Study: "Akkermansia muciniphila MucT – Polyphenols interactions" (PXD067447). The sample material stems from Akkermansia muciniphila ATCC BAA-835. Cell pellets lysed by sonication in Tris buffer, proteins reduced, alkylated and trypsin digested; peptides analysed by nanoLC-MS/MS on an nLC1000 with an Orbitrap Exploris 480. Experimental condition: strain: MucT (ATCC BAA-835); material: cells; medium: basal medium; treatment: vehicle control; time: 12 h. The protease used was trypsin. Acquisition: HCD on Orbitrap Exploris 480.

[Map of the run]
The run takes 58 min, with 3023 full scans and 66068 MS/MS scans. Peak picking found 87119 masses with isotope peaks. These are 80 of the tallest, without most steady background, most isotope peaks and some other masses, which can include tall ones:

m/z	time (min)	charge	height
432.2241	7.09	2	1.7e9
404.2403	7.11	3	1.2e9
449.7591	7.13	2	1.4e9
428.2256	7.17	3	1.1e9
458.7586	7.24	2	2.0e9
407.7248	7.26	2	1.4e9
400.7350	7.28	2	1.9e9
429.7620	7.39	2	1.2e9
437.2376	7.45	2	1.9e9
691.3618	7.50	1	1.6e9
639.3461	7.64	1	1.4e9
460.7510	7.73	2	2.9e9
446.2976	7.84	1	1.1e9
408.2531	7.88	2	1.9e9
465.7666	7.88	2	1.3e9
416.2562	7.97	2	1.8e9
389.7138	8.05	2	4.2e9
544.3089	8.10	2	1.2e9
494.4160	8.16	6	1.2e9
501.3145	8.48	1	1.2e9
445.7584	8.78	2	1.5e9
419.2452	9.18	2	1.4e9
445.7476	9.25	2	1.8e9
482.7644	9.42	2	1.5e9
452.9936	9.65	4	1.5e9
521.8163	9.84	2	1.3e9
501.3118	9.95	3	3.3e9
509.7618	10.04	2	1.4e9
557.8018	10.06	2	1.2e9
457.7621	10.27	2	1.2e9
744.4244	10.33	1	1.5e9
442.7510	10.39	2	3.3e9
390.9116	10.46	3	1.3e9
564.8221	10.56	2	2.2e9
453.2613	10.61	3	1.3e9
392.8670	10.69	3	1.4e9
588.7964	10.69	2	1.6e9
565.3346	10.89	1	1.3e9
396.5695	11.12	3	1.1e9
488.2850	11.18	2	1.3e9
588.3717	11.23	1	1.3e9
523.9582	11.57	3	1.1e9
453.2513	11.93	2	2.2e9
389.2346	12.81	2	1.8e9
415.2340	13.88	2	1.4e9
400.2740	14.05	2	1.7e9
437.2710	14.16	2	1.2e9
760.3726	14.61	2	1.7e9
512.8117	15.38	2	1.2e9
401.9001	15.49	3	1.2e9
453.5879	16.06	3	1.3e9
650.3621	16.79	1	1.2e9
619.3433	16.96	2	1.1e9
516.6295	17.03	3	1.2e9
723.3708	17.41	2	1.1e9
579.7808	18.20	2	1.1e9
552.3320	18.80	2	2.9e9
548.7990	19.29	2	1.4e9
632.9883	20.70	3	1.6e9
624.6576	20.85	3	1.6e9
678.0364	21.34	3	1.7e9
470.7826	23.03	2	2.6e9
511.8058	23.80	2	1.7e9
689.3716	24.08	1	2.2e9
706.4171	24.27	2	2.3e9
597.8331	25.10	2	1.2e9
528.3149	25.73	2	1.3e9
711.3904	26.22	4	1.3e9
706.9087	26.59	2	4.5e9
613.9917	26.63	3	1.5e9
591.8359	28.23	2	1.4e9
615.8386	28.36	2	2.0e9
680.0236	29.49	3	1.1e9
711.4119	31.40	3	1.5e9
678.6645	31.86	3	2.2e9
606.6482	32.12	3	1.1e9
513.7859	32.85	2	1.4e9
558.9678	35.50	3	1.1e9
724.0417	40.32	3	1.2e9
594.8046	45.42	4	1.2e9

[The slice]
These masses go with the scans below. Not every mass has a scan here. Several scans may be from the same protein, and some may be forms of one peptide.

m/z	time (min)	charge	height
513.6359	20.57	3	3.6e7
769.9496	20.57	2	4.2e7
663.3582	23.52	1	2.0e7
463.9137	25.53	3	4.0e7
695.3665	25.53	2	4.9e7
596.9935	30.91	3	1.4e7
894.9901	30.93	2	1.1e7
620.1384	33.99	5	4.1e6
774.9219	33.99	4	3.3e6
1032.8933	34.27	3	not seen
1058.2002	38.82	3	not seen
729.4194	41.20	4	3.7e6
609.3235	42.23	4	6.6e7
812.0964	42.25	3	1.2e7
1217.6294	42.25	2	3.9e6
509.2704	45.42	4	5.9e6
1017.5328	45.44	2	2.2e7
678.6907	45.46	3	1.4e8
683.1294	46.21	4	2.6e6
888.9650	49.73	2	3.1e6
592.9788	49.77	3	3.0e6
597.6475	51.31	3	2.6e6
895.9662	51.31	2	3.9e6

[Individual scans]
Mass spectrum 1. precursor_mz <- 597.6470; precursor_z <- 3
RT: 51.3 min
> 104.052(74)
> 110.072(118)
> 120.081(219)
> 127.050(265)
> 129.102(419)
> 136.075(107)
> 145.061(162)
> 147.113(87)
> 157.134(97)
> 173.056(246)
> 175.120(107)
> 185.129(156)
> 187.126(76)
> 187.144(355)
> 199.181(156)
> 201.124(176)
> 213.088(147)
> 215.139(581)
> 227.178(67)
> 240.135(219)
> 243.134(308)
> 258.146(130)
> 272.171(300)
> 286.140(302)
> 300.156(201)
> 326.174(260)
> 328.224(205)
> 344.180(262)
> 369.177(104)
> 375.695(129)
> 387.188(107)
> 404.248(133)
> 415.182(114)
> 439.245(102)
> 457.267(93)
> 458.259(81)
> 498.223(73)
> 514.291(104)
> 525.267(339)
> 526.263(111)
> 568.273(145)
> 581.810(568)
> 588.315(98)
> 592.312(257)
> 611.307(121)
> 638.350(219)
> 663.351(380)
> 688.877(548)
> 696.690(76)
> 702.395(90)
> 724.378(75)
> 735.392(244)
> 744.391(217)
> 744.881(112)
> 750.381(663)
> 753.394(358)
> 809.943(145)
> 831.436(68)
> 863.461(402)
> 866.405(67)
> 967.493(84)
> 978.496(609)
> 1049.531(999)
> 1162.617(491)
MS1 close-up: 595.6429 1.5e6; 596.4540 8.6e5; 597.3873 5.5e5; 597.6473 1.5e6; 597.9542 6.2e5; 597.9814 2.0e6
Fragment annotation:
* 104.052 = imm(M)
* 129.102 = y1-H2O
* 145.061 = a2
* 147.113 = y1
* 157.134 = internal LA-CO
* 173.056 = b2
* 185.129 = internal LA
* 187.144 = internal TL-CO
* 199.181 = internal LL-CO
* 201.124 = internal LS
* 215.139 = internal TL
* 227.178 = internal LL
* 243.134 = internal LE
* 258.146 = a3
* 286.140 = b3
* 300.156 = internal LAD
* 328.224 = internal TLL
* 344.180 = internal LET
* 375.695 = y7 2+
* 387.188 = a4
* 404.248 = y3
* 415.182 = b4
* 457.267 = internal LETL
* 498.223 = b5-H2O
* 525.267 = y10 2+
* 581.810 = y11 2+
* 592.312 = y5
* 611.307 = b6-H2O
* 638.350 = y12 2+
* 663.351 = y6
* 688.877 = y13 2+
* 724.378 = b7-H2O
* 744.391 = y14-H2O 2+
* 744.881 = y14-NH3 2+
* 750.381 = y7
* 753.394 = y14 2+
* 809.943 = y15 2+
* 863.461 = y8
* 978.496 = y9
* 1049.531 = y10
* 1162.617 = y11
Likeliest peptide: GDLETLLADLSAGMKEK (almost certain)

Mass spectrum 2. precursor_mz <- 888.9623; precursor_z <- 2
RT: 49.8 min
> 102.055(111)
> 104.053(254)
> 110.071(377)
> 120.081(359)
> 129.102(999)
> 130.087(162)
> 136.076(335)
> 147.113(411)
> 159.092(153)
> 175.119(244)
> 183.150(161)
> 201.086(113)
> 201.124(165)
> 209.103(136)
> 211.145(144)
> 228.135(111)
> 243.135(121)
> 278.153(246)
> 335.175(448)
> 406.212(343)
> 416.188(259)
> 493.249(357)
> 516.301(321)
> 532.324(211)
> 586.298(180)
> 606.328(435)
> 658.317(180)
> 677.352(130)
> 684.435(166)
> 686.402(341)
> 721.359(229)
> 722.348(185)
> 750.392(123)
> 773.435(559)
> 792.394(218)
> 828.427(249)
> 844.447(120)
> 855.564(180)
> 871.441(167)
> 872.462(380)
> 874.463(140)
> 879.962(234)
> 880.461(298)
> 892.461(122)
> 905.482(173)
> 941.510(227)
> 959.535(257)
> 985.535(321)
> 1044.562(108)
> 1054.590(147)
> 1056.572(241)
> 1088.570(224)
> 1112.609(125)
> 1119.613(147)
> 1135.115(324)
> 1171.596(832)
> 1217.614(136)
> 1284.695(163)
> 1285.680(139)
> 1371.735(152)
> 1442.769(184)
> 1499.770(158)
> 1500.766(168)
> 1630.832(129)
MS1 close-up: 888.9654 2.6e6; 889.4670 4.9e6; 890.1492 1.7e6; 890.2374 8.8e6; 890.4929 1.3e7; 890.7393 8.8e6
Fragment annotation:
* 102.055 = imm(E)
* 104.053 = imm(M)
* 129.102 = y1-H2O
* 130.087 = y1-NH3
* 147.113 = y1
* 201.124 = internal LS
* 243.135 = internal LE
* 278.153 = y2
* 335.175 = y3
* 406.212 = y4
* 416.188 = b4
* 493.249 = y5
* 586.298 = b11 2+
* 606.328 = y6
* 658.317 = b6
* 677.352 = b13-H2O 2+
* 721.359 = y7
* 750.392 = b15 2+
* 792.394 = y8
* 872.462 = b8
* 879.962 = p-H2O 2+
* 880.461 = p-NH3 2+
* 905.482 = y9
* 985.535 = b9
* 1056.572 = b10
* 1119.613 = y11
* 1171.596 = b11
* 1284.695 = b12
* 1371.735 = b13
* 1442.769 = b14
* 1499.770 = b15
* 1500.766 = b15 13C
* 1630.832 = b16
Likeliest peptide: SRGDLETLLADLSAGMK (almost certain)

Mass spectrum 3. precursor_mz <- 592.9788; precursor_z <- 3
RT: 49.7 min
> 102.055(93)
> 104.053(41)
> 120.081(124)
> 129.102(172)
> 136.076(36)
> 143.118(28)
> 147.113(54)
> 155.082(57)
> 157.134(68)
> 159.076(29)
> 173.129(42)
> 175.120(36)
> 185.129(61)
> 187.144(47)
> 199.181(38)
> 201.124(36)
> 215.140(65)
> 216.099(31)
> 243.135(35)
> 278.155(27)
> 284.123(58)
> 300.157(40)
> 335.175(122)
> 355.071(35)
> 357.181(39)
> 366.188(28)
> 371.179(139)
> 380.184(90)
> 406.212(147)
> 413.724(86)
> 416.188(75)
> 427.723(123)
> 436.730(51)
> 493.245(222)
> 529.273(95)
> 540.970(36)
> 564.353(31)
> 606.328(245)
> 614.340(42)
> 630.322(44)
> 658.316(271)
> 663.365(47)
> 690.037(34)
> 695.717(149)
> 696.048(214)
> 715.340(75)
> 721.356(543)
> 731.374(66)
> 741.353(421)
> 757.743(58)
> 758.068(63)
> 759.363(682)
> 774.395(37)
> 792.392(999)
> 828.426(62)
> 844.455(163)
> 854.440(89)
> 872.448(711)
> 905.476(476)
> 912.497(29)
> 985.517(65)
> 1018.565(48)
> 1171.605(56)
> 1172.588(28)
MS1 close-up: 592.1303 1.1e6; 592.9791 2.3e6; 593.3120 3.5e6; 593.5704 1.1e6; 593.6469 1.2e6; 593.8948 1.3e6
The same neutral mass as scan 2, in a different charge state and at about the same time. The peaks in common include that scan's y2, y3, y4, y5, y6, y7, y8 and y9.
Fragment annotation:
* 102.055 = imm(E)
* 104.053 = imm(M)
* 129.102 = y1-H2O
* 147.113 = y1
* 157.134 = internal LA-CO
* 159.076 = internal SA
* 173.129 = internal LS-CO
* 185.129 = internal LA
* 187.144 = internal TL-CO
* 201.124 = internal LS
* 215.140 = internal TL
* 216.099 = internal SAG
* 243.135 = internal LE
* 278.155 = y2
* 300.157 = internal LAD
* 335.175 = y3
* 371.179 = b7-H2O 2+
* 380.184 = b7 2+
* 406.212 = y4
* 416.188 = b4
* 427.723 = b8-H2O 2+
* 436.730 = b8 2+
* 493.245 = y5
* 529.273 = b5
* 606.328 = y6
* 630.322 = a6
* 658.316 = b6
* 721.356 = y7
* 731.374 = a7
* 741.353 = b7-H2O
* 759.363 = b7
* 792.392 = y8
* 844.455 = a8
* 854.440 = b8-H2O
* 872.448 = b8
* 905.476 = y9
* 1018.565 = y10
* 1171.605 = b11
Likeliest peptide: SRGDLETLLADLSAGMK (almost certain)

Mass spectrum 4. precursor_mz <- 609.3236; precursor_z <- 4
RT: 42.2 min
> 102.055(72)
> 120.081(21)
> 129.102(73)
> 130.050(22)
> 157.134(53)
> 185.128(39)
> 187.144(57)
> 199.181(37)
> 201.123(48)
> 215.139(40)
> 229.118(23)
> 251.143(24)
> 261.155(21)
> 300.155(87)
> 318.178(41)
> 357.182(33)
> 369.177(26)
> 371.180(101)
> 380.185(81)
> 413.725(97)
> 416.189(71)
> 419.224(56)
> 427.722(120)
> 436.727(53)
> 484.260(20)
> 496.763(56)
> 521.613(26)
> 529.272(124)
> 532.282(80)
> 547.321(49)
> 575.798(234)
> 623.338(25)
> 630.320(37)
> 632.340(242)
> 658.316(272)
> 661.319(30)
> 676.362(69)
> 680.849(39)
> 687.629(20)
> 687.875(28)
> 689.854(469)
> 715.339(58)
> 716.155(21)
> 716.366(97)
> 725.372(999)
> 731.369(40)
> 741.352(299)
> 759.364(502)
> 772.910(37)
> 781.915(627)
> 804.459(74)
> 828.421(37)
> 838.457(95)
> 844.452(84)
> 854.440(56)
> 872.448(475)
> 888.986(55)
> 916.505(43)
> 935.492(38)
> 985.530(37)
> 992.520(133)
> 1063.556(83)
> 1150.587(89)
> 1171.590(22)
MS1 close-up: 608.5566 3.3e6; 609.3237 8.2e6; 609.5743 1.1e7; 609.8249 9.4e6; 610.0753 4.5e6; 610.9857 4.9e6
Relative to scan 3, this peptide measures about 657.35 Da heavier. Shared peaks include scan 3's b4, b5, b6, b7, b7 2+, b8, b8 2+ and b11. Moved by the same mass: that scan's y1 to 804.459 (y8 here), y2 to 935.492 (y9 here), y3 to 992.520 (y10 here), y4 to 1063.556 (y11 here), y5 to 1150.587 (y12 here).
Fragment annotation:
* 102.055 = imm(E)
* 129.102 = y1-H2O
* 157.134 = internal LA-CO
* 185.128 = internal LA
* 187.144 = internal TL-CO
* 201.123 = internal LS
* 215.139 = internal TL
* 229.118 = internal DL
* 261.155 = y3
* 300.155 = internal LAD
* 318.178 = y4
* 371.180 = b7-H2O 2+
* 380.185 = b7 2+
* 416.189 = b4
* 419.224 = y5
* 427.722 = b8-H2O 2+
* 436.727 = b8 2+
* 484.260 = b9-H2O 2+
* 496.763 = y10 2+
* 521.613 = y16 3+
* 529.272 = b5
* 532.282 = y11 2+
* 547.321 = y6
* 575.798 = y12 2+
* 623.338 = y13-H2O 2+
* 630.320 = a6
* 632.340 = y13 2+
* 658.316 = b6
* 676.362 = y7
* 680.849 = y14-H2O 2+
* 689.854 = y14 2+
* 716.366 = y15-H2O 2+
* 725.372 = y15 2+
* 731.369 = a7
* 741.352 = b7-H2O
* 759.364 = b7
* 772.910 = y16-H2O 2+
* 781.915 = y16 2+
* 804.459 = y8
* 838.457 = y17 2+
* 844.452 = a8
* 854.440 = b8-H2O
* 872.448 = b8
* 888.986 = y18 2+
* 935.492 = y9
* 985.530 = b9
* 992.520 = y10
* 1063.556 = y11
* 1150.587 = y12
* 1171.590 = b11
Likeliest peptide: SRGDLETLLADLSAGMKEKTGGGK (almost certain)

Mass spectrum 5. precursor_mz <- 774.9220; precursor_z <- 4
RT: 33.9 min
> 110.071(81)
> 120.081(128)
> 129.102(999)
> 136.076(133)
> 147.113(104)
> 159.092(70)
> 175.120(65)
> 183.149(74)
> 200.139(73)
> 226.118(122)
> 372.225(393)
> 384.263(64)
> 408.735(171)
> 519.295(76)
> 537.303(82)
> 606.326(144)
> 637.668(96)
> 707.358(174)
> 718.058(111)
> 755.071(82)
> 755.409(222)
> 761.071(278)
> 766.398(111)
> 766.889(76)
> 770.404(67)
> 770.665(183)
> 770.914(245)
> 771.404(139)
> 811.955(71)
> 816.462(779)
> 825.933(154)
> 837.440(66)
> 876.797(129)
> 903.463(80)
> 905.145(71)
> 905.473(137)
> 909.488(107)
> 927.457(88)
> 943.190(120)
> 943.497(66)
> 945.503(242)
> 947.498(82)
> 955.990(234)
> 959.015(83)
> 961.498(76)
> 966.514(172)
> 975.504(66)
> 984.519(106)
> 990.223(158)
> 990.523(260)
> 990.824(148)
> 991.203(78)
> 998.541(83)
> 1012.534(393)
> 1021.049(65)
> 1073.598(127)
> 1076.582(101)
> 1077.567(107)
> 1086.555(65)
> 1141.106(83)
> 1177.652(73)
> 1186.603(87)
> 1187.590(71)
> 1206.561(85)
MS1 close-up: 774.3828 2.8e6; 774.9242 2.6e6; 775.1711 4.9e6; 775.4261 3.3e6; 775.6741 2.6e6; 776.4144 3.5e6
Fragment annotation:
* 110.071 = imm(H)
* 120.081 = imm(F)
* 129.102 = y1-H2O
* 136.076 = imm(Y)
* 147.113 = y1
* 200.139 = b2
* 226.118 = internal PQ
* 372.225 = y3
* 384.263 = b4
* 408.735 = y7 2+
* 519.295 = y4
* 537.303 = y9 2+
* 606.326 = y5
* 637.668 = b17 3+
* 718.058 = b19 3+
* 761.071 = b20 3+
* 770.665 = p-NH3 4+
* 770.914 = p-NH3 4+ 13C
* 816.462 = y7
* 825.933 = b15 2+
* 905.145 = y23 3+
* 905.473 = y23 3+ 13C
* 945.503 = y8
* 955.990 = b17 2+
* 966.514 = y25 3+
* 1012.534 = b18 2+
* 1073.598 = y9
* 1076.582 = b19 2+
* 1086.555 = y18 2+
* 1141.106 = b20 2+
* 1177.652 = b11
* 1186.603 = y20 2+
Likeliest peptide: KAALDLLSLHDERGMPYLKEPLSFPQK (almost certain)

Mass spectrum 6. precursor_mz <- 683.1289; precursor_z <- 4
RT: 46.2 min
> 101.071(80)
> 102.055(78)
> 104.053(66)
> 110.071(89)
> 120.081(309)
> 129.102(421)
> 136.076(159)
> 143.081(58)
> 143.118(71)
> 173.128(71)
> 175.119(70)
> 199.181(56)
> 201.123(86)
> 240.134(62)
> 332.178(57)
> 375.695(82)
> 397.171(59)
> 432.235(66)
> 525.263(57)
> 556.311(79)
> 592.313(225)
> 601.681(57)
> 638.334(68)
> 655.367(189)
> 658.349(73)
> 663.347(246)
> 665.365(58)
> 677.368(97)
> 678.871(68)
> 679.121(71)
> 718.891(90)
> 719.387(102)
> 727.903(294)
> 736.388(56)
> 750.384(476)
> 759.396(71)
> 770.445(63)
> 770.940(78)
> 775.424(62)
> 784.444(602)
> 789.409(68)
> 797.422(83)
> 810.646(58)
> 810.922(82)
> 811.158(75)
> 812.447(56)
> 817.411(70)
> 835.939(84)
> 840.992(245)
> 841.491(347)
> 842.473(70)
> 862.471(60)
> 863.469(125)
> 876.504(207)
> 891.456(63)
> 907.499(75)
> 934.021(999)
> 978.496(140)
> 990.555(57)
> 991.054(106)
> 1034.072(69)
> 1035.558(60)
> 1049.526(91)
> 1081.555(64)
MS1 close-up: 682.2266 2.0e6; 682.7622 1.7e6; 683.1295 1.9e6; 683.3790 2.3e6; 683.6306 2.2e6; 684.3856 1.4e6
Relative to scan 1, the neutral mass is about 938.57 Da heavier. Recurring here: that scan's y5, y6, y7, y7 2+, y8, y9, y10 and y10 2+.
Fragment annotation:
* 102.055 = imm(E)
* 104.053 = imm(M)
* 129.102 = y1-H2O
* 173.128 = internal LS-CO
* 199.181 = a2
* 201.123 = internal LS
* 332.178 = y6 2+
* 375.695 = y7 2+
* 432.235 = y8 2+
* 525.263 = y10 2+
* 556.311 = b10 2+
* 592.313 = y5
* 663.347 = y6
* 677.368 = b12 2+
* 678.871 = p-NH3 4+
* 679.121 = p-NH3 4+ 13C
* 718.891 = b13-H2O 2+
* 719.387 = b13-NH3 2+
* 727.903 = b13 2+
* 750.384 = y7
* 775.424 = b14-H2O 2+
* 784.444 = b14 2+
* 840.992 = b15 2+
* 841.491 = b15 2+ 13C
* 863.469 = y8
* 876.504 = b16 2+
* 934.021 = b17 2+
* 978.496 = y9
* 990.555 = b18 2+
* 991.054 = b18 2+ 13C
* 1034.072 = b19 2+
* 1049.526 = y10
Likeliest peptide: LLAELRSRGDLETLLADLSAGMKEK (highly likely)

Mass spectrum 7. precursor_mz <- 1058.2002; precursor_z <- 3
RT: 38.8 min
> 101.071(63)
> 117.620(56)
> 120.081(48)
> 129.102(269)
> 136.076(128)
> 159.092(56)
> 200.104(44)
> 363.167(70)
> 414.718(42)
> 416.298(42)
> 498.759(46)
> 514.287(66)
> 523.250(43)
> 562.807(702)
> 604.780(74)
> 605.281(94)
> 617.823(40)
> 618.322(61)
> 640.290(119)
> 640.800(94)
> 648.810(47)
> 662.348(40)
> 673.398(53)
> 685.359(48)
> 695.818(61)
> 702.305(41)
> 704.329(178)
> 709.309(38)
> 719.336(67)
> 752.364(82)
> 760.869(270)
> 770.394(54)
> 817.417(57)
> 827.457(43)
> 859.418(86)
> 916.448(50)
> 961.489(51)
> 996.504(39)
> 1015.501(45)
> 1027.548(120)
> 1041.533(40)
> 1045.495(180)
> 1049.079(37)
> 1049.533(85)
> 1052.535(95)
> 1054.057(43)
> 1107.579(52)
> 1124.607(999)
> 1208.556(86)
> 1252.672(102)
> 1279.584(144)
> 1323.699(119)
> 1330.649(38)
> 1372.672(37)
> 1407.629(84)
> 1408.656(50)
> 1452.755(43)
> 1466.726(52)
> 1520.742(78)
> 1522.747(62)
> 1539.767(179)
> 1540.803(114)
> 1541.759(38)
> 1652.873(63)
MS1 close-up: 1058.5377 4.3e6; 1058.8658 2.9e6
Fragment annotation:
* 101.071 = imm(Q)
* 129.102 = y1-H2O
* 136.076 = imm(Y)
* 159.092 = imm(W)
* 200.104 = internal AQ
* 363.167 = internal YAQ
* 416.298 = y3
* 514.287 = y8 2+
* 523.250 = b10 2+
* 562.807 = y9 2+
* 604.780 = b11 2+
* 605.281 = b11 2+ 13C
* 617.823 = y10-H2O 2+
* 618.322 = y10-NH3 2+
* 640.290 = b12 2+
* 662.348 = y11 2+
* 673.398 = y5
* 685.359 = b7
* 695.818 = b13-NH3 2+
* 704.329 = b13 2+
* 752.364 = b14-NH3 2+
* 760.869 = b14 2+
* 770.394 = y13 2+
* 817.417 = b15 2+
* 859.418 = b9
* 916.448 = b17-H2O 2+
* 1015.501 = y27 3+
* 1027.548 = y8
* 1045.495 = b10
* 1052.535 = p-NH3 3+
* 1107.579 = y9-NH3
* 1124.607 = y9
* 1208.556 = b11
* 1252.672 = y10
* 1279.584 = b12
* 1323.699 = y11
* 1407.629 = b13
* 1452.755 = y12
* 1520.742 = b14
* 1522.747 = y27 2+
* 1539.767 = y13
* 1652.873 = y14
Likeliest peptide: KLGSNNACAWYAQLISEAQPPQEQELRK (almost certain)

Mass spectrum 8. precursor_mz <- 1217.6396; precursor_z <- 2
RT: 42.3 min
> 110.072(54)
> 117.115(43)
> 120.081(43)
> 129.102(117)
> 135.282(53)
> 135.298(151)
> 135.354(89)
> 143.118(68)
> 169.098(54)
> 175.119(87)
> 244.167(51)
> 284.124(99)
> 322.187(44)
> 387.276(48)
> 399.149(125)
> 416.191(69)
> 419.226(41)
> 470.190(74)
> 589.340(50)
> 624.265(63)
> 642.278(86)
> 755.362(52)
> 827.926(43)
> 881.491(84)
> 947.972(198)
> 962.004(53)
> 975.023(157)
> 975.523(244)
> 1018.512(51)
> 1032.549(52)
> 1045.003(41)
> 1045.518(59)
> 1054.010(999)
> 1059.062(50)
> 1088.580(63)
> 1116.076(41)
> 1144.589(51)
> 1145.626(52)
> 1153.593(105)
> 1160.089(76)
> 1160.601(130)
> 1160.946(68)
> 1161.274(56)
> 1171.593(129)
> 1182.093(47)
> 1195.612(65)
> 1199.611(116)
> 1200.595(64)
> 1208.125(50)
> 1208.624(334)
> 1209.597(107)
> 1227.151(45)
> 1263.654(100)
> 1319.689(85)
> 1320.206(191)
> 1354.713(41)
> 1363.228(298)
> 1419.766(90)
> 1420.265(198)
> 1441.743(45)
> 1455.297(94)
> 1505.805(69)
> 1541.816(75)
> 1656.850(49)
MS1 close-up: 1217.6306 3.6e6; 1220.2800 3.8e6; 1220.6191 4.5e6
The same neutral mass as scan 4, in a different charge state and at about the same time. The peaks in common include that scan's b4, b11 and y5.
Fragment annotation:
* 129.102 = y1-H2O
* 416.191 = b4
* 419.226 = y5
* 1059.062 = b20 2+
* 1116.076 = b22 2+
* 1144.589 = b23 2+
* 1153.593 = b11-H2O
* 1171.593 = b11
* 1208.624 = p-H2O 2+
Likeliest peptide: SRGDLETLLADLSAGMKEKTGGGK (highly likely)

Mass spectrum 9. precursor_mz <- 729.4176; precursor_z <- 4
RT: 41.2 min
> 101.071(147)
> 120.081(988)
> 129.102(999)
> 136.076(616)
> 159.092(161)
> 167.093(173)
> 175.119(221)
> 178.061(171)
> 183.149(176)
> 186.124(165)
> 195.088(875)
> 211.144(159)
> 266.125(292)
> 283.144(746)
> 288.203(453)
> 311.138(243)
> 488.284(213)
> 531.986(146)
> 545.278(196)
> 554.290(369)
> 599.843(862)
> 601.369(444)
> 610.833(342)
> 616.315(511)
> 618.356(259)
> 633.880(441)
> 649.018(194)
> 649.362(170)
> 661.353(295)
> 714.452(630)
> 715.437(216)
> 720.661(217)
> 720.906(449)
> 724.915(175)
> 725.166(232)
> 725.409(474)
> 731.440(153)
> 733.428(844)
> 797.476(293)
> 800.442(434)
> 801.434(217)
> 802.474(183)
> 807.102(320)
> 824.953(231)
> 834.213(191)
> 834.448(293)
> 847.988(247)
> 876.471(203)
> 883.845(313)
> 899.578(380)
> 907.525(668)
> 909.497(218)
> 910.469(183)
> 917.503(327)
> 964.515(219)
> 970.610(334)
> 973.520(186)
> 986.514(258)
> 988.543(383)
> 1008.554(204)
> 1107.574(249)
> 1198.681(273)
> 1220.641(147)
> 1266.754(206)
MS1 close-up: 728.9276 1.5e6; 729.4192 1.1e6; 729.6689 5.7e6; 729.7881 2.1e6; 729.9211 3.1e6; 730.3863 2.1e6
Fragment annotation:
* 101.071 = imm(Q)
* 167.093 = a2
* 175.119 = y1
* 186.124 = internal KG
* 195.088 = b2
* 266.125 = b3
* 288.203 = y2
* 488.284 = y4
* 531.986 = y16 3+
* 554.290 = b11 2+
* 601.369 = y5
* 610.833 = b12 2+
* 633.880 = y12 2+
* 649.018 = b20 3+
* 661.353 = b13 2+
* 714.452 = y6
* 724.915 = p-H2O 4+
* 725.166 = p-NH3 4+
* 725.409 = b14 2+
* 733.428 = y15 2+
* 797.476 = y16 2+
* 824.953 = b17 2+
* 883.845 = y26 3+
* 899.578 = y8
* 907.525 = y27 3+
* 964.515 = b20-NH3 2+
* 970.610 = y9
* 1008.554 = b21 2+
* 1107.574 = b11
* 1266.754 = y12
Likeliest peptide: GHAGAMRLLAELTKGAAPAQAGKLLAELR (almost certain)

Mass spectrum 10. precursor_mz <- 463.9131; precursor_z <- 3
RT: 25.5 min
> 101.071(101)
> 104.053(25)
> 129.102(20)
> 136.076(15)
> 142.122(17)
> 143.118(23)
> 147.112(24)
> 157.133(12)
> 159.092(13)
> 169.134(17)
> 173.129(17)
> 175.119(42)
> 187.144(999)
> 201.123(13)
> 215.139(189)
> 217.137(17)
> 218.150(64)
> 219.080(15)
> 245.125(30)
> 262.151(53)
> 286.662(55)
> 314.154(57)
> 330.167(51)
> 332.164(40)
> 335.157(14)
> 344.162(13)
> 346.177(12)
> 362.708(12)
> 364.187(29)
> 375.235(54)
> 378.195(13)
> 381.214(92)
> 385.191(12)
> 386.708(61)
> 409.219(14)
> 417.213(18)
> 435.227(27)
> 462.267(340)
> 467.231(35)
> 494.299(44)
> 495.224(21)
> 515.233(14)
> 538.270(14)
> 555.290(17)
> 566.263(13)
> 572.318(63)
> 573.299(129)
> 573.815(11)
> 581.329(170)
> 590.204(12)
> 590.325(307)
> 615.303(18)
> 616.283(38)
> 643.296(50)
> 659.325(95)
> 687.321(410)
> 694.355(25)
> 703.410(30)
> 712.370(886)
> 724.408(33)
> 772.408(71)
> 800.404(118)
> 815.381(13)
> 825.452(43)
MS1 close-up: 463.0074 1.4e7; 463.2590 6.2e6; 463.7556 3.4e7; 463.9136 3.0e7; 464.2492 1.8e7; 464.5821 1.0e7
Fragment annotation:
* 101.071 = imm(Q)
* 159.092 = imm(W)
* 175.119 = y1
* 245.125 = y2-NH3
* 262.151 = y2
* 286.662 = y5-H2O 2+
* 335.157 = b6-H2O 2+
* 344.162 = b6 2+
* 375.235 = y3
* 462.267 = y4
* 515.233 = b4
* 572.318 = y5-H2O
* 573.299 = y5-NH3
* 573.815 = y10 2+
* 590.325 = y5
* 616.283 = b5
* 659.325 = a6
* 687.321 = b6
* 703.410 = y6
* 772.408 = a7
* 800.404 = b7
Likeliest peptide: GWRDTAIQSLSR (almost certain)
Likely also present: TIMSLYAK [z=2] - y1 147.112, b2 215.139, y2 218.150, b3 346.177, y3 381.214, y4 494.299, y5 581.329, y6 712.370, y7 825.452

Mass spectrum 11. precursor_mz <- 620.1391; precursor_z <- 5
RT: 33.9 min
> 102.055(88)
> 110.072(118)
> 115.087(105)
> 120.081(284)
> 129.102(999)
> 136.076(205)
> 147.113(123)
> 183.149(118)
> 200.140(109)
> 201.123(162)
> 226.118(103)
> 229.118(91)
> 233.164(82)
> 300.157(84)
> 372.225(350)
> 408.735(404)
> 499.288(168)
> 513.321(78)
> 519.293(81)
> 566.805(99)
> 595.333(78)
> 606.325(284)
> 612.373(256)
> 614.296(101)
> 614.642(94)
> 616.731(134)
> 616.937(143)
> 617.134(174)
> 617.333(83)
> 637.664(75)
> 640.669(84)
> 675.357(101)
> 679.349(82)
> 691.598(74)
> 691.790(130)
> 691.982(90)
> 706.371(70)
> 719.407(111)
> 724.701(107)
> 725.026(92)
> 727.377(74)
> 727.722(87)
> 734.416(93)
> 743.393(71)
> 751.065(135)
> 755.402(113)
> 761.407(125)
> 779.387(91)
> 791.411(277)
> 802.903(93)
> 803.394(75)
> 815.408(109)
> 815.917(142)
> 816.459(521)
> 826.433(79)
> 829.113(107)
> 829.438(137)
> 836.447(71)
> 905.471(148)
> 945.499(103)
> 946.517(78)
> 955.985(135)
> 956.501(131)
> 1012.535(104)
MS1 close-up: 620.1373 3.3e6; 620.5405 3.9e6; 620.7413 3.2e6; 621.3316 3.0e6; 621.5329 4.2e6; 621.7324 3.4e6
Same neutral mass as scan 5, at another charge and at about the same time. Recurring here: scan 5's b18 2+, y1, y3, y4, y5, y7, y7 2+ and y8.
Fragment annotation:
* 102.055 = imm(E)
* 110.072 = imm(H)
* 120.081 = imm(F)
* 129.102 = y1-H2O
* 136.076 = imm(Y)
* 147.113 = y1
* 200.140 = b2
* 201.123 = internal LS
* 226.118 = internal PQ
* 229.118 = internal LD
* 300.157 = internal ALD
* 372.225 = y3
* 408.735 = y7 2+
* 499.288 = b5
* 519.293 = y4
* 606.325 = y5
* 612.373 = b6
* 616.731 = p-NH3 5+
* 616.937 = p-NH3 5+ 13C
* 617.134 = p-NH3 5+ 13C2
* 617.333 = p-NH3 5+ 13C3
* 637.664 = b17 3+
* 640.669 = y16 3+
* 675.357 = b18 3+
* 719.407 = y6
* 724.701 = y18 3+
* 791.411 = y20 3+
* 816.459 = y7
* 829.113 = y21 3+
* 945.499 = y8
* 955.985 = b17 2+
* 1012.535 = b18 2+
Likeliest peptide: KAALDLLSLHDERGMPYLKEPLSFPQK (almost certain)

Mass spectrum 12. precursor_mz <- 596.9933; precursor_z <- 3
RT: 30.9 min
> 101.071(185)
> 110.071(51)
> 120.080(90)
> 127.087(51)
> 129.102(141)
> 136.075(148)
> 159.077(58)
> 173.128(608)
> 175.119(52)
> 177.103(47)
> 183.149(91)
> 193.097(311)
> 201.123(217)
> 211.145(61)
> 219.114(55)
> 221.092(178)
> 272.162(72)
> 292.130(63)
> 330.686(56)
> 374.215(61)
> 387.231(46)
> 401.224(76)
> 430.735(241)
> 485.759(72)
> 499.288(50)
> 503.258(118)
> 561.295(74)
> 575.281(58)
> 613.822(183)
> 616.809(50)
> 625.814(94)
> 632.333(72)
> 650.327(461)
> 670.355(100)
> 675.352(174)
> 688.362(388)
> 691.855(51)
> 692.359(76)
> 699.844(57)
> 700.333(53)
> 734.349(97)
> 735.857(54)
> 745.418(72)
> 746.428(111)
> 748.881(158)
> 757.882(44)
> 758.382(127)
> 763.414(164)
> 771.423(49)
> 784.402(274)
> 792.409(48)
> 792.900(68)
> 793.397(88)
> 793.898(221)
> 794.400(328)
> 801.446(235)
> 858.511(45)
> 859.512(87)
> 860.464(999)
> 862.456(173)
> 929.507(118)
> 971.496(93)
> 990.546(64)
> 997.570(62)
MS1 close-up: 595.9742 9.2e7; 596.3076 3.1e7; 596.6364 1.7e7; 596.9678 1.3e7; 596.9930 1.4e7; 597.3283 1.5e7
Fragment annotation:
* 101.071 = imm(Q)
* 120.080 = imm(F)
* 159.077 = b2
* 175.119 = y1
* 374.215 = y3
* 401.224 = b9 2+
* 430.735 = y7 2+
* 485.759 = y8-H2O 2+
* 503.258 = y4
* 575.281 = b7
* 650.327 = y5
* 670.355 = b8-H2O
* 688.362 = b8
* 763.414 = y6
* 801.446 = b9
* 860.464 = y7
* 929.507 = b10
* 971.496 = y8-NH3
Likeliest peptide: TGGGKSSLLQPLFEQAR (almost certain)

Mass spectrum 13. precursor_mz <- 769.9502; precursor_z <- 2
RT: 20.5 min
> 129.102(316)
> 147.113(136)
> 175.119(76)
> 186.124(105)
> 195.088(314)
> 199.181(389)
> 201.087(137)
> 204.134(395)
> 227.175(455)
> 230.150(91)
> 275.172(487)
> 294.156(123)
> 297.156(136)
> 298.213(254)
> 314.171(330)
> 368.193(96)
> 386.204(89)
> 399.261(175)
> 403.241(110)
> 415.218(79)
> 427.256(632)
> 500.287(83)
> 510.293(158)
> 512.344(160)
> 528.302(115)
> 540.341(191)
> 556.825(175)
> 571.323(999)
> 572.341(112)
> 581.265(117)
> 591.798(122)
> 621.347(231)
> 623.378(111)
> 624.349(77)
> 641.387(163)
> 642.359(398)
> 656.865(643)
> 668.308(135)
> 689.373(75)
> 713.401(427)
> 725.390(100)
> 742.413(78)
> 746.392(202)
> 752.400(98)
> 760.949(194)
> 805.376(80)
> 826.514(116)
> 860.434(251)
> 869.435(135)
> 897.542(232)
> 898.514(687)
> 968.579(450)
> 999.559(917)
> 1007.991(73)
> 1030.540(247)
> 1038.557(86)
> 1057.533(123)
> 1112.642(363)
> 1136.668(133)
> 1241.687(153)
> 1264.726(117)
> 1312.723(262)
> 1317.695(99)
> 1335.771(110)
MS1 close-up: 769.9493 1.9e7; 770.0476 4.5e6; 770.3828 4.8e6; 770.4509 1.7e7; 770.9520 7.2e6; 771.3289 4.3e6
Fragment annotation:
* 129.102 = y1-H2O
* 147.113 = y1
* 186.124 = y2-H2O
* 199.181 = a2
* 201.087 = internal AE
* 204.134 = y2
* 227.175 = b2
* 230.150 = internal TK
* 275.172 = y3
* 297.156 = internal PAQ
* 298.213 = b3
* 314.171 = internal LAE
* 368.193 = internal APAQ
* 386.204 = y4-NH3
* 399.261 = a4
* 415.218 = internal AELT
* 427.256 = b4
* 500.287 = y11 2+
* 512.344 = a5
* 540.341 = b5
* 556.825 = y12 2+
* 571.323 = y6
* 621.347 = y13 2+
* 623.378 = b6-H2O
* 624.349 = b13-NH3 2+
* 641.387 = b6
* 642.359 = y7
* 656.865 = y14 2+
* 713.401 = y8
* 760.949 = p-H2O 2+
* 897.542 = b9
* 898.514 = y10
* 968.579 = b10
* 999.559 = y11
* 1112.642 = y12
* 1136.668 = b12
* 1241.687 = y13
* 1264.726 = b13
* 1312.723 = y14
* 1335.771 = b14
Likeliest peptide: LLAELTKGAAPAQAGK (almost certain)
Likely also present: GHVNYPHWSTVGLNGGGGGTGKR [z=3] - y1 175.119, b2 195.088, b3 294.156, y8 689.373, y9 746.392, b7 805.376, y10 860.434, y12 1030.540, y15 1317.695

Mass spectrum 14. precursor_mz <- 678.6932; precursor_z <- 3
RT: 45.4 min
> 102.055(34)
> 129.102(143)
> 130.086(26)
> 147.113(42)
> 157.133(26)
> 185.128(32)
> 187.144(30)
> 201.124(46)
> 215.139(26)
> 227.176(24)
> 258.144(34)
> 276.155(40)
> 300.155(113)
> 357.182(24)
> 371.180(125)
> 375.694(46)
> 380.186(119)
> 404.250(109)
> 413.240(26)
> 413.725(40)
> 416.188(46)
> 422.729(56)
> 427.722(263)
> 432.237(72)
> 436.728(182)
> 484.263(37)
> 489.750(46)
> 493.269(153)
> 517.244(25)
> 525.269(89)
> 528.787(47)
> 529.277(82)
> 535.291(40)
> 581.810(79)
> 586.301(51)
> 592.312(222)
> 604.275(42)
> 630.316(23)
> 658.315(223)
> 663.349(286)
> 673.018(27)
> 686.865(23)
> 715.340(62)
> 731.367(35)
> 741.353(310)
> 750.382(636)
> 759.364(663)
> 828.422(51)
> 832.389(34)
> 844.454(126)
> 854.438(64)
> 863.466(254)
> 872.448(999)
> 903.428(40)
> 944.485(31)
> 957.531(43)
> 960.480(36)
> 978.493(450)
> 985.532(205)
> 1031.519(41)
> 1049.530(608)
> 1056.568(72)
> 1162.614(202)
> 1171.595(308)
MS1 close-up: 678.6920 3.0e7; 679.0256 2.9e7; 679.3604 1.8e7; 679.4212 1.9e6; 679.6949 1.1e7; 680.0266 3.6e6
Relative to scan 1, the neutral mass is about 243.14 Da heavier. Recurring here: that scan's y7, y7 2+, y8, y9, y10, y10 2+, y11 and y11 2+. Moved by the same mass: scan 1's b2 to 416.188 (b4 here), b3 to 529.277 (b5 here), b4 to 658.315 (b6 here).
Fragment annotation:
* 102.055 = imm(E)
* 129.102 = y1-H2O
* 130.086 = y1-NH3
* 147.113 = y1
* 157.133 = internal LA-CO
* 185.128 = internal LA
* 187.144 = internal TL-CO
* 201.124 = internal LS
* 215.139 = internal TL
* 227.176 = internal LL
* 258.144 = y2-H2O
* 276.155 = y2
* 300.155 = internal LAD
* 371.180 = b7-H2O 2+
* 375.694 = y7 2+
* 380.186 = b7 2+
* 404.250 = y3
* 413.240 = internal LLAD
* 416.188 = b4
* 427.722 = b8-H2O 2+
* 432.237 = y8 2+
* 436.728 = b8 2+
* 484.263 = b9-H2O 2+
* 489.750 = y9 2+
* 493.269 = b9 2+
* 525.269 = y10 2+
* 528.787 = b10 2+
* 529.277 = b5
* 535.291 = y4
* 581.810 = y11 2+
* 586.301 = b11 2+
* 592.312 = y5
* 658.315 = b6
* 663.349 = y6
* 673.018 = p-NH3 3+
* 731.367 = a7
* 741.353 = b7-H2O
* 750.382 = y7
* 759.364 = b7
* 844.454 = a8
* 854.438 = b8-H2O
* 863.466 = y8
* 872.448 = b8
* 944.485 = b18 2+
* 957.531 = a9
* 960.480 = y9-H2O
* 978.493 = y9
* 985.532 = b9
* 1031.519 = y10-H2O
* 1049.530 = y10
* 1056.568 = b10
* 1162.614 = y11
* 1171.595 = b11
Likeliest peptide: SRGDLETLLADLSAGMKEK (almost certain)

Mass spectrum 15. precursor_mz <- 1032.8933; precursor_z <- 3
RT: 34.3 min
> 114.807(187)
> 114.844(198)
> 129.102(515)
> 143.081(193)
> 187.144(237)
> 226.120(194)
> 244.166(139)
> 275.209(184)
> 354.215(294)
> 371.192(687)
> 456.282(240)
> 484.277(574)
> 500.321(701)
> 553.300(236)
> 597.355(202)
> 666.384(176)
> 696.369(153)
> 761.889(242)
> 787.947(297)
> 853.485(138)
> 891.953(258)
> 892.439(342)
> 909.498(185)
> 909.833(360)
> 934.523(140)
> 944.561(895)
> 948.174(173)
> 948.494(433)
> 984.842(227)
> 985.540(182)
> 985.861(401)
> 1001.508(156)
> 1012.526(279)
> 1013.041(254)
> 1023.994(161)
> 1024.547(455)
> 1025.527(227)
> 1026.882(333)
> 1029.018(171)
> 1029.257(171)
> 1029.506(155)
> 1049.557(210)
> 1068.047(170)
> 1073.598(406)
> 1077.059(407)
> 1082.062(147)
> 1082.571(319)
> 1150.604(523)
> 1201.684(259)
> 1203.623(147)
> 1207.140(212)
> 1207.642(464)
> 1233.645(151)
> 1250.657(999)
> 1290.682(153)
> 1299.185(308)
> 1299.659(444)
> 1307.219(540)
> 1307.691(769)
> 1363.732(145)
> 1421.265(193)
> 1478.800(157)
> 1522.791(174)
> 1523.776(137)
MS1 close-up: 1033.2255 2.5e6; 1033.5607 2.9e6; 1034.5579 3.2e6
Fragment annotation:
* 129.102 = y1-H2O
* 143.081 = b2
* 226.120 = internal PQ
* 275.209 = y2
* 354.215 = internal PQK
* 371.192 = b4
* 456.282 = a5
* 484.277 = b5
* 500.321 = y4
* 597.355 = b6
* 666.384 = b7-H2O
* 696.369 = b13 2+
* 761.889 = b14 2+
* 787.947 = y13 2+
* 853.485 = y14 2+
* 891.953 = b16 2+
* 934.523 = b9
* 944.561 = y8
* 948.494 = b17 2+
* 985.540 = y25 3+
* 1012.526 = b18 2+
* 1024.547 = y17 2+
* 1026.882 = p-H2O 3+
* 1049.557 = b10
* 1068.047 = b19-H2O 2+
* 1073.598 = y9
* 1077.059 = b19 2+
* 1082.062 = y18 2+
* 1082.571 = y18 2+ 13C
* 1150.604 = y19 2+
* 1201.684 = y10
* 1207.140 = y20 2+
* 1207.642 = y20 2+ 13C
* 1250.657 = y21 2+
* 1290.682 = b23-NH3 2+
* 1299.185 = b23 2+
* 1307.219 = y22 2+
* 1363.732 = y23 2+
* 1421.265 = y24 2+
* 1522.791 = b14
Likeliest peptide: AALDLLSLHDERGMPYLKEPLSFPQKK (almost certain)

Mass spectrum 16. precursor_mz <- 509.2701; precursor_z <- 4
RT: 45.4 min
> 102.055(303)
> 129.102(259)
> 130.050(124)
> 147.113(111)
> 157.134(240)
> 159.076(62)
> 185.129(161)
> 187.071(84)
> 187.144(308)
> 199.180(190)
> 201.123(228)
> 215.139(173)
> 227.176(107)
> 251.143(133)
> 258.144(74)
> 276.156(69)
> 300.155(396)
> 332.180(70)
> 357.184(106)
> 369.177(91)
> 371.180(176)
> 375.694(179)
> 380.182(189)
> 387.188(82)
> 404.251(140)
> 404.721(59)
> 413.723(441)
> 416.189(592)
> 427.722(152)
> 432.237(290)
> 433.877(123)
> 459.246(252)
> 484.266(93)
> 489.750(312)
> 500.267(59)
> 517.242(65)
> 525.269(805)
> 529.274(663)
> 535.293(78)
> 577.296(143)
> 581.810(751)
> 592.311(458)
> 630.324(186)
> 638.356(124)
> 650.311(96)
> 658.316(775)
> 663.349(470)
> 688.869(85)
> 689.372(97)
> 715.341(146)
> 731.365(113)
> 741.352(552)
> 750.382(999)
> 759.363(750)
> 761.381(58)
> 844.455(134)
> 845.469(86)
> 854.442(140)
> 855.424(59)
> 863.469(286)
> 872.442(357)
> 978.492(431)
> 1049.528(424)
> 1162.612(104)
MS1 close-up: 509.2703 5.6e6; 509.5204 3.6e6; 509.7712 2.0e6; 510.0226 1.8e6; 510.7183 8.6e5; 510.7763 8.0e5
The same neutral mass as scan 14, in a different charge state and at about the same time. Recurring here: that scan's y8, y8 2+, y9, y9 2+, y10, y10 2+, y11 and y11 2+.
Fragment annotation:
* 102.055 = imm(E)
* 129.102 = y1-H2O
* 147.113 = y1
* 157.134 = internal LA-CO
* 159.076 = internal SA
* 185.129 = internal LA
* 187.071 = internal AD
* 187.144 = internal TL-CO
* 199.180 = internal LL-CO
* 201.123 = internal LS
* 215.139 = internal TL
* 227.176 = internal LL
* 258.144 = y2-H2O
* 276.156 = y2
* 300.155 = internal LAD
* 332.180 = y6 2+
* 371.180 = b7-H2O 2+
* 375.694 = y7 2+
* 380.182 = b7 2+
* 387.188 = internal ADLS
* 404.251 = y3
* 416.189 = b4
* 427.722 = b8-H2O 2+
* 432.237 = y8 2+
* 484.266 = b9-H2O 2+
* 489.750 = y9 2+
* 525.269 = y10 2+
* 529.274 = b5
* 535.293 = y4
* 577.296 = b11-H2O 2+
* 581.810 = y11 2+
* 592.311 = y5
* 630.324 = a6
* 638.356 = y12 2+
* 658.316 = b6
* 663.349 = y6
* 688.869 = y13 2+
* 689.372 = y13 2+ 13C
* 731.365 = a7
* 741.352 = b7-H2O
* 750.382 = y7
* 759.363 = b7
* 844.455 = a8
* 854.442 = b8-H2O
* 855.424 = b8-NH3
* 863.469 = y8
* 872.442 = b8
* 978.492 = y9
* 1049.528 = y10
* 1162.612 = y11
Likeliest peptide: SRGDLETLLADLSAGMKEK (almost certain)

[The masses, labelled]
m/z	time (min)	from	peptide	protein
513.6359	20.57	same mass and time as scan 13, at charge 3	LLAELTKGAAPAQAGK	Sel1 domain protein repeat-containing protein (B2UPU2)
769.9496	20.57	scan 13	LLAELTKGAAPAQAGK	Sel1 domain protein repeat-containing protein (B2UPU2)
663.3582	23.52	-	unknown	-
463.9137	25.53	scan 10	GWRDTAIQSLSR	Sel1 domain protein repeat-containing protein (B2UPU2)
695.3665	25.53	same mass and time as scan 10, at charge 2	GWRDTAIQSLSR	Sel1 domain protein repeat-containing protein (B2UPU2)
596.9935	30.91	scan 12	TGGGKSSLLQPLFEQAR	Sel1 domain protein repeat-containing protein (B2UPU2)
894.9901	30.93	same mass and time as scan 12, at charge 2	TGGGKSSLLQPLFEQAR	Sel1 domain protein repeat-containing protein (B2UPU2)
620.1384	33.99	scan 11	KAALDLLSLHDERGMPYLKEPLSFPQK	Sel1 domain protein repeat-containing protein (B2UPU2)
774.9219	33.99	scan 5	KAALDLLSLHDERGMPYLKEPLSFPQK	Sel1 domain protein repeat-containing protein (B2UPU2)
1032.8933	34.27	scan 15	AALDLLSLHDERGMPYLKEPLSFPQKK	Sel1 domain protein repeat-containing protein (B2UPU2)
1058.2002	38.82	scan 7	KLGSNNACAWYAQLISEAQPPQEQELRK	Sel1 domain protein repeat-containing protein (B2UPU2)
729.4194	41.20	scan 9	GHAGAMRLLAELTKGAAPAQAGKLLAELR	Sel1 domain protein repeat-containing protein (B2UPU2)
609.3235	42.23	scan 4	SRGDLETLLADLSAGMKEKTGGGK	Sel1 domain protein repeat-containing protein (B2UPU2)
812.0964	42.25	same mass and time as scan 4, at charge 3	SRGDLETLLADLSAGMKEKTGGGK	Sel1 domain protein repeat-containing protein (B2UPU2)
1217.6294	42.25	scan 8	SRGDLETLLADLSAGMKEKTGGGK	Sel1 domain protein repeat-containing protein (B2UPU2)
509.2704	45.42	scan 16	SRGDLETLLADLSAGMKEK	Sel1 domain protein repeat-containing protein (B2UPU2)
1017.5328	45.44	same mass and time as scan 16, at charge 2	SRGDLETLLADLSAGMKEK	Sel1 domain protein repeat-containing protein (B2UPU2)
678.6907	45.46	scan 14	SRGDLETLLADLSAGMKEK	Sel1 domain protein repeat-containing protein (B2UPU2)
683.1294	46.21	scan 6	LLAELRSRGDLETLLADLSAGMKEK	Sel1 domain protein repeat-containing protein (B2UPU2)
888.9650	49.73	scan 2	SRGDLETLLADLSAGMK	Sel1 domain protein repeat-containing protein (B2UPU2)
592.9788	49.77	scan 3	SRGDLETLLADLSAGMK	Sel1 domain protein repeat-containing protein (B2UPU2)
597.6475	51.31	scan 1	GDLETLLADLSAGMKEK	Sel1 domain protein repeat-containing protein (B2UPU2)
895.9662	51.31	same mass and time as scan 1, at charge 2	GDLETLLADLSAGMKEK	Sel1 domain protein repeat-containing protein (B2UPU2)

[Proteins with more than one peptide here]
- Scans 1, 2, 3, 4, 5, 6, 7, 8, 9, 10, 11, 12, 13, 14, 15 and 16: 12 peptides of Sel1 domain protein repeat-containing protein (Amuc_2163, B2UPU2). These scans cover residues 235-246 and 251-370 of its 920 residues.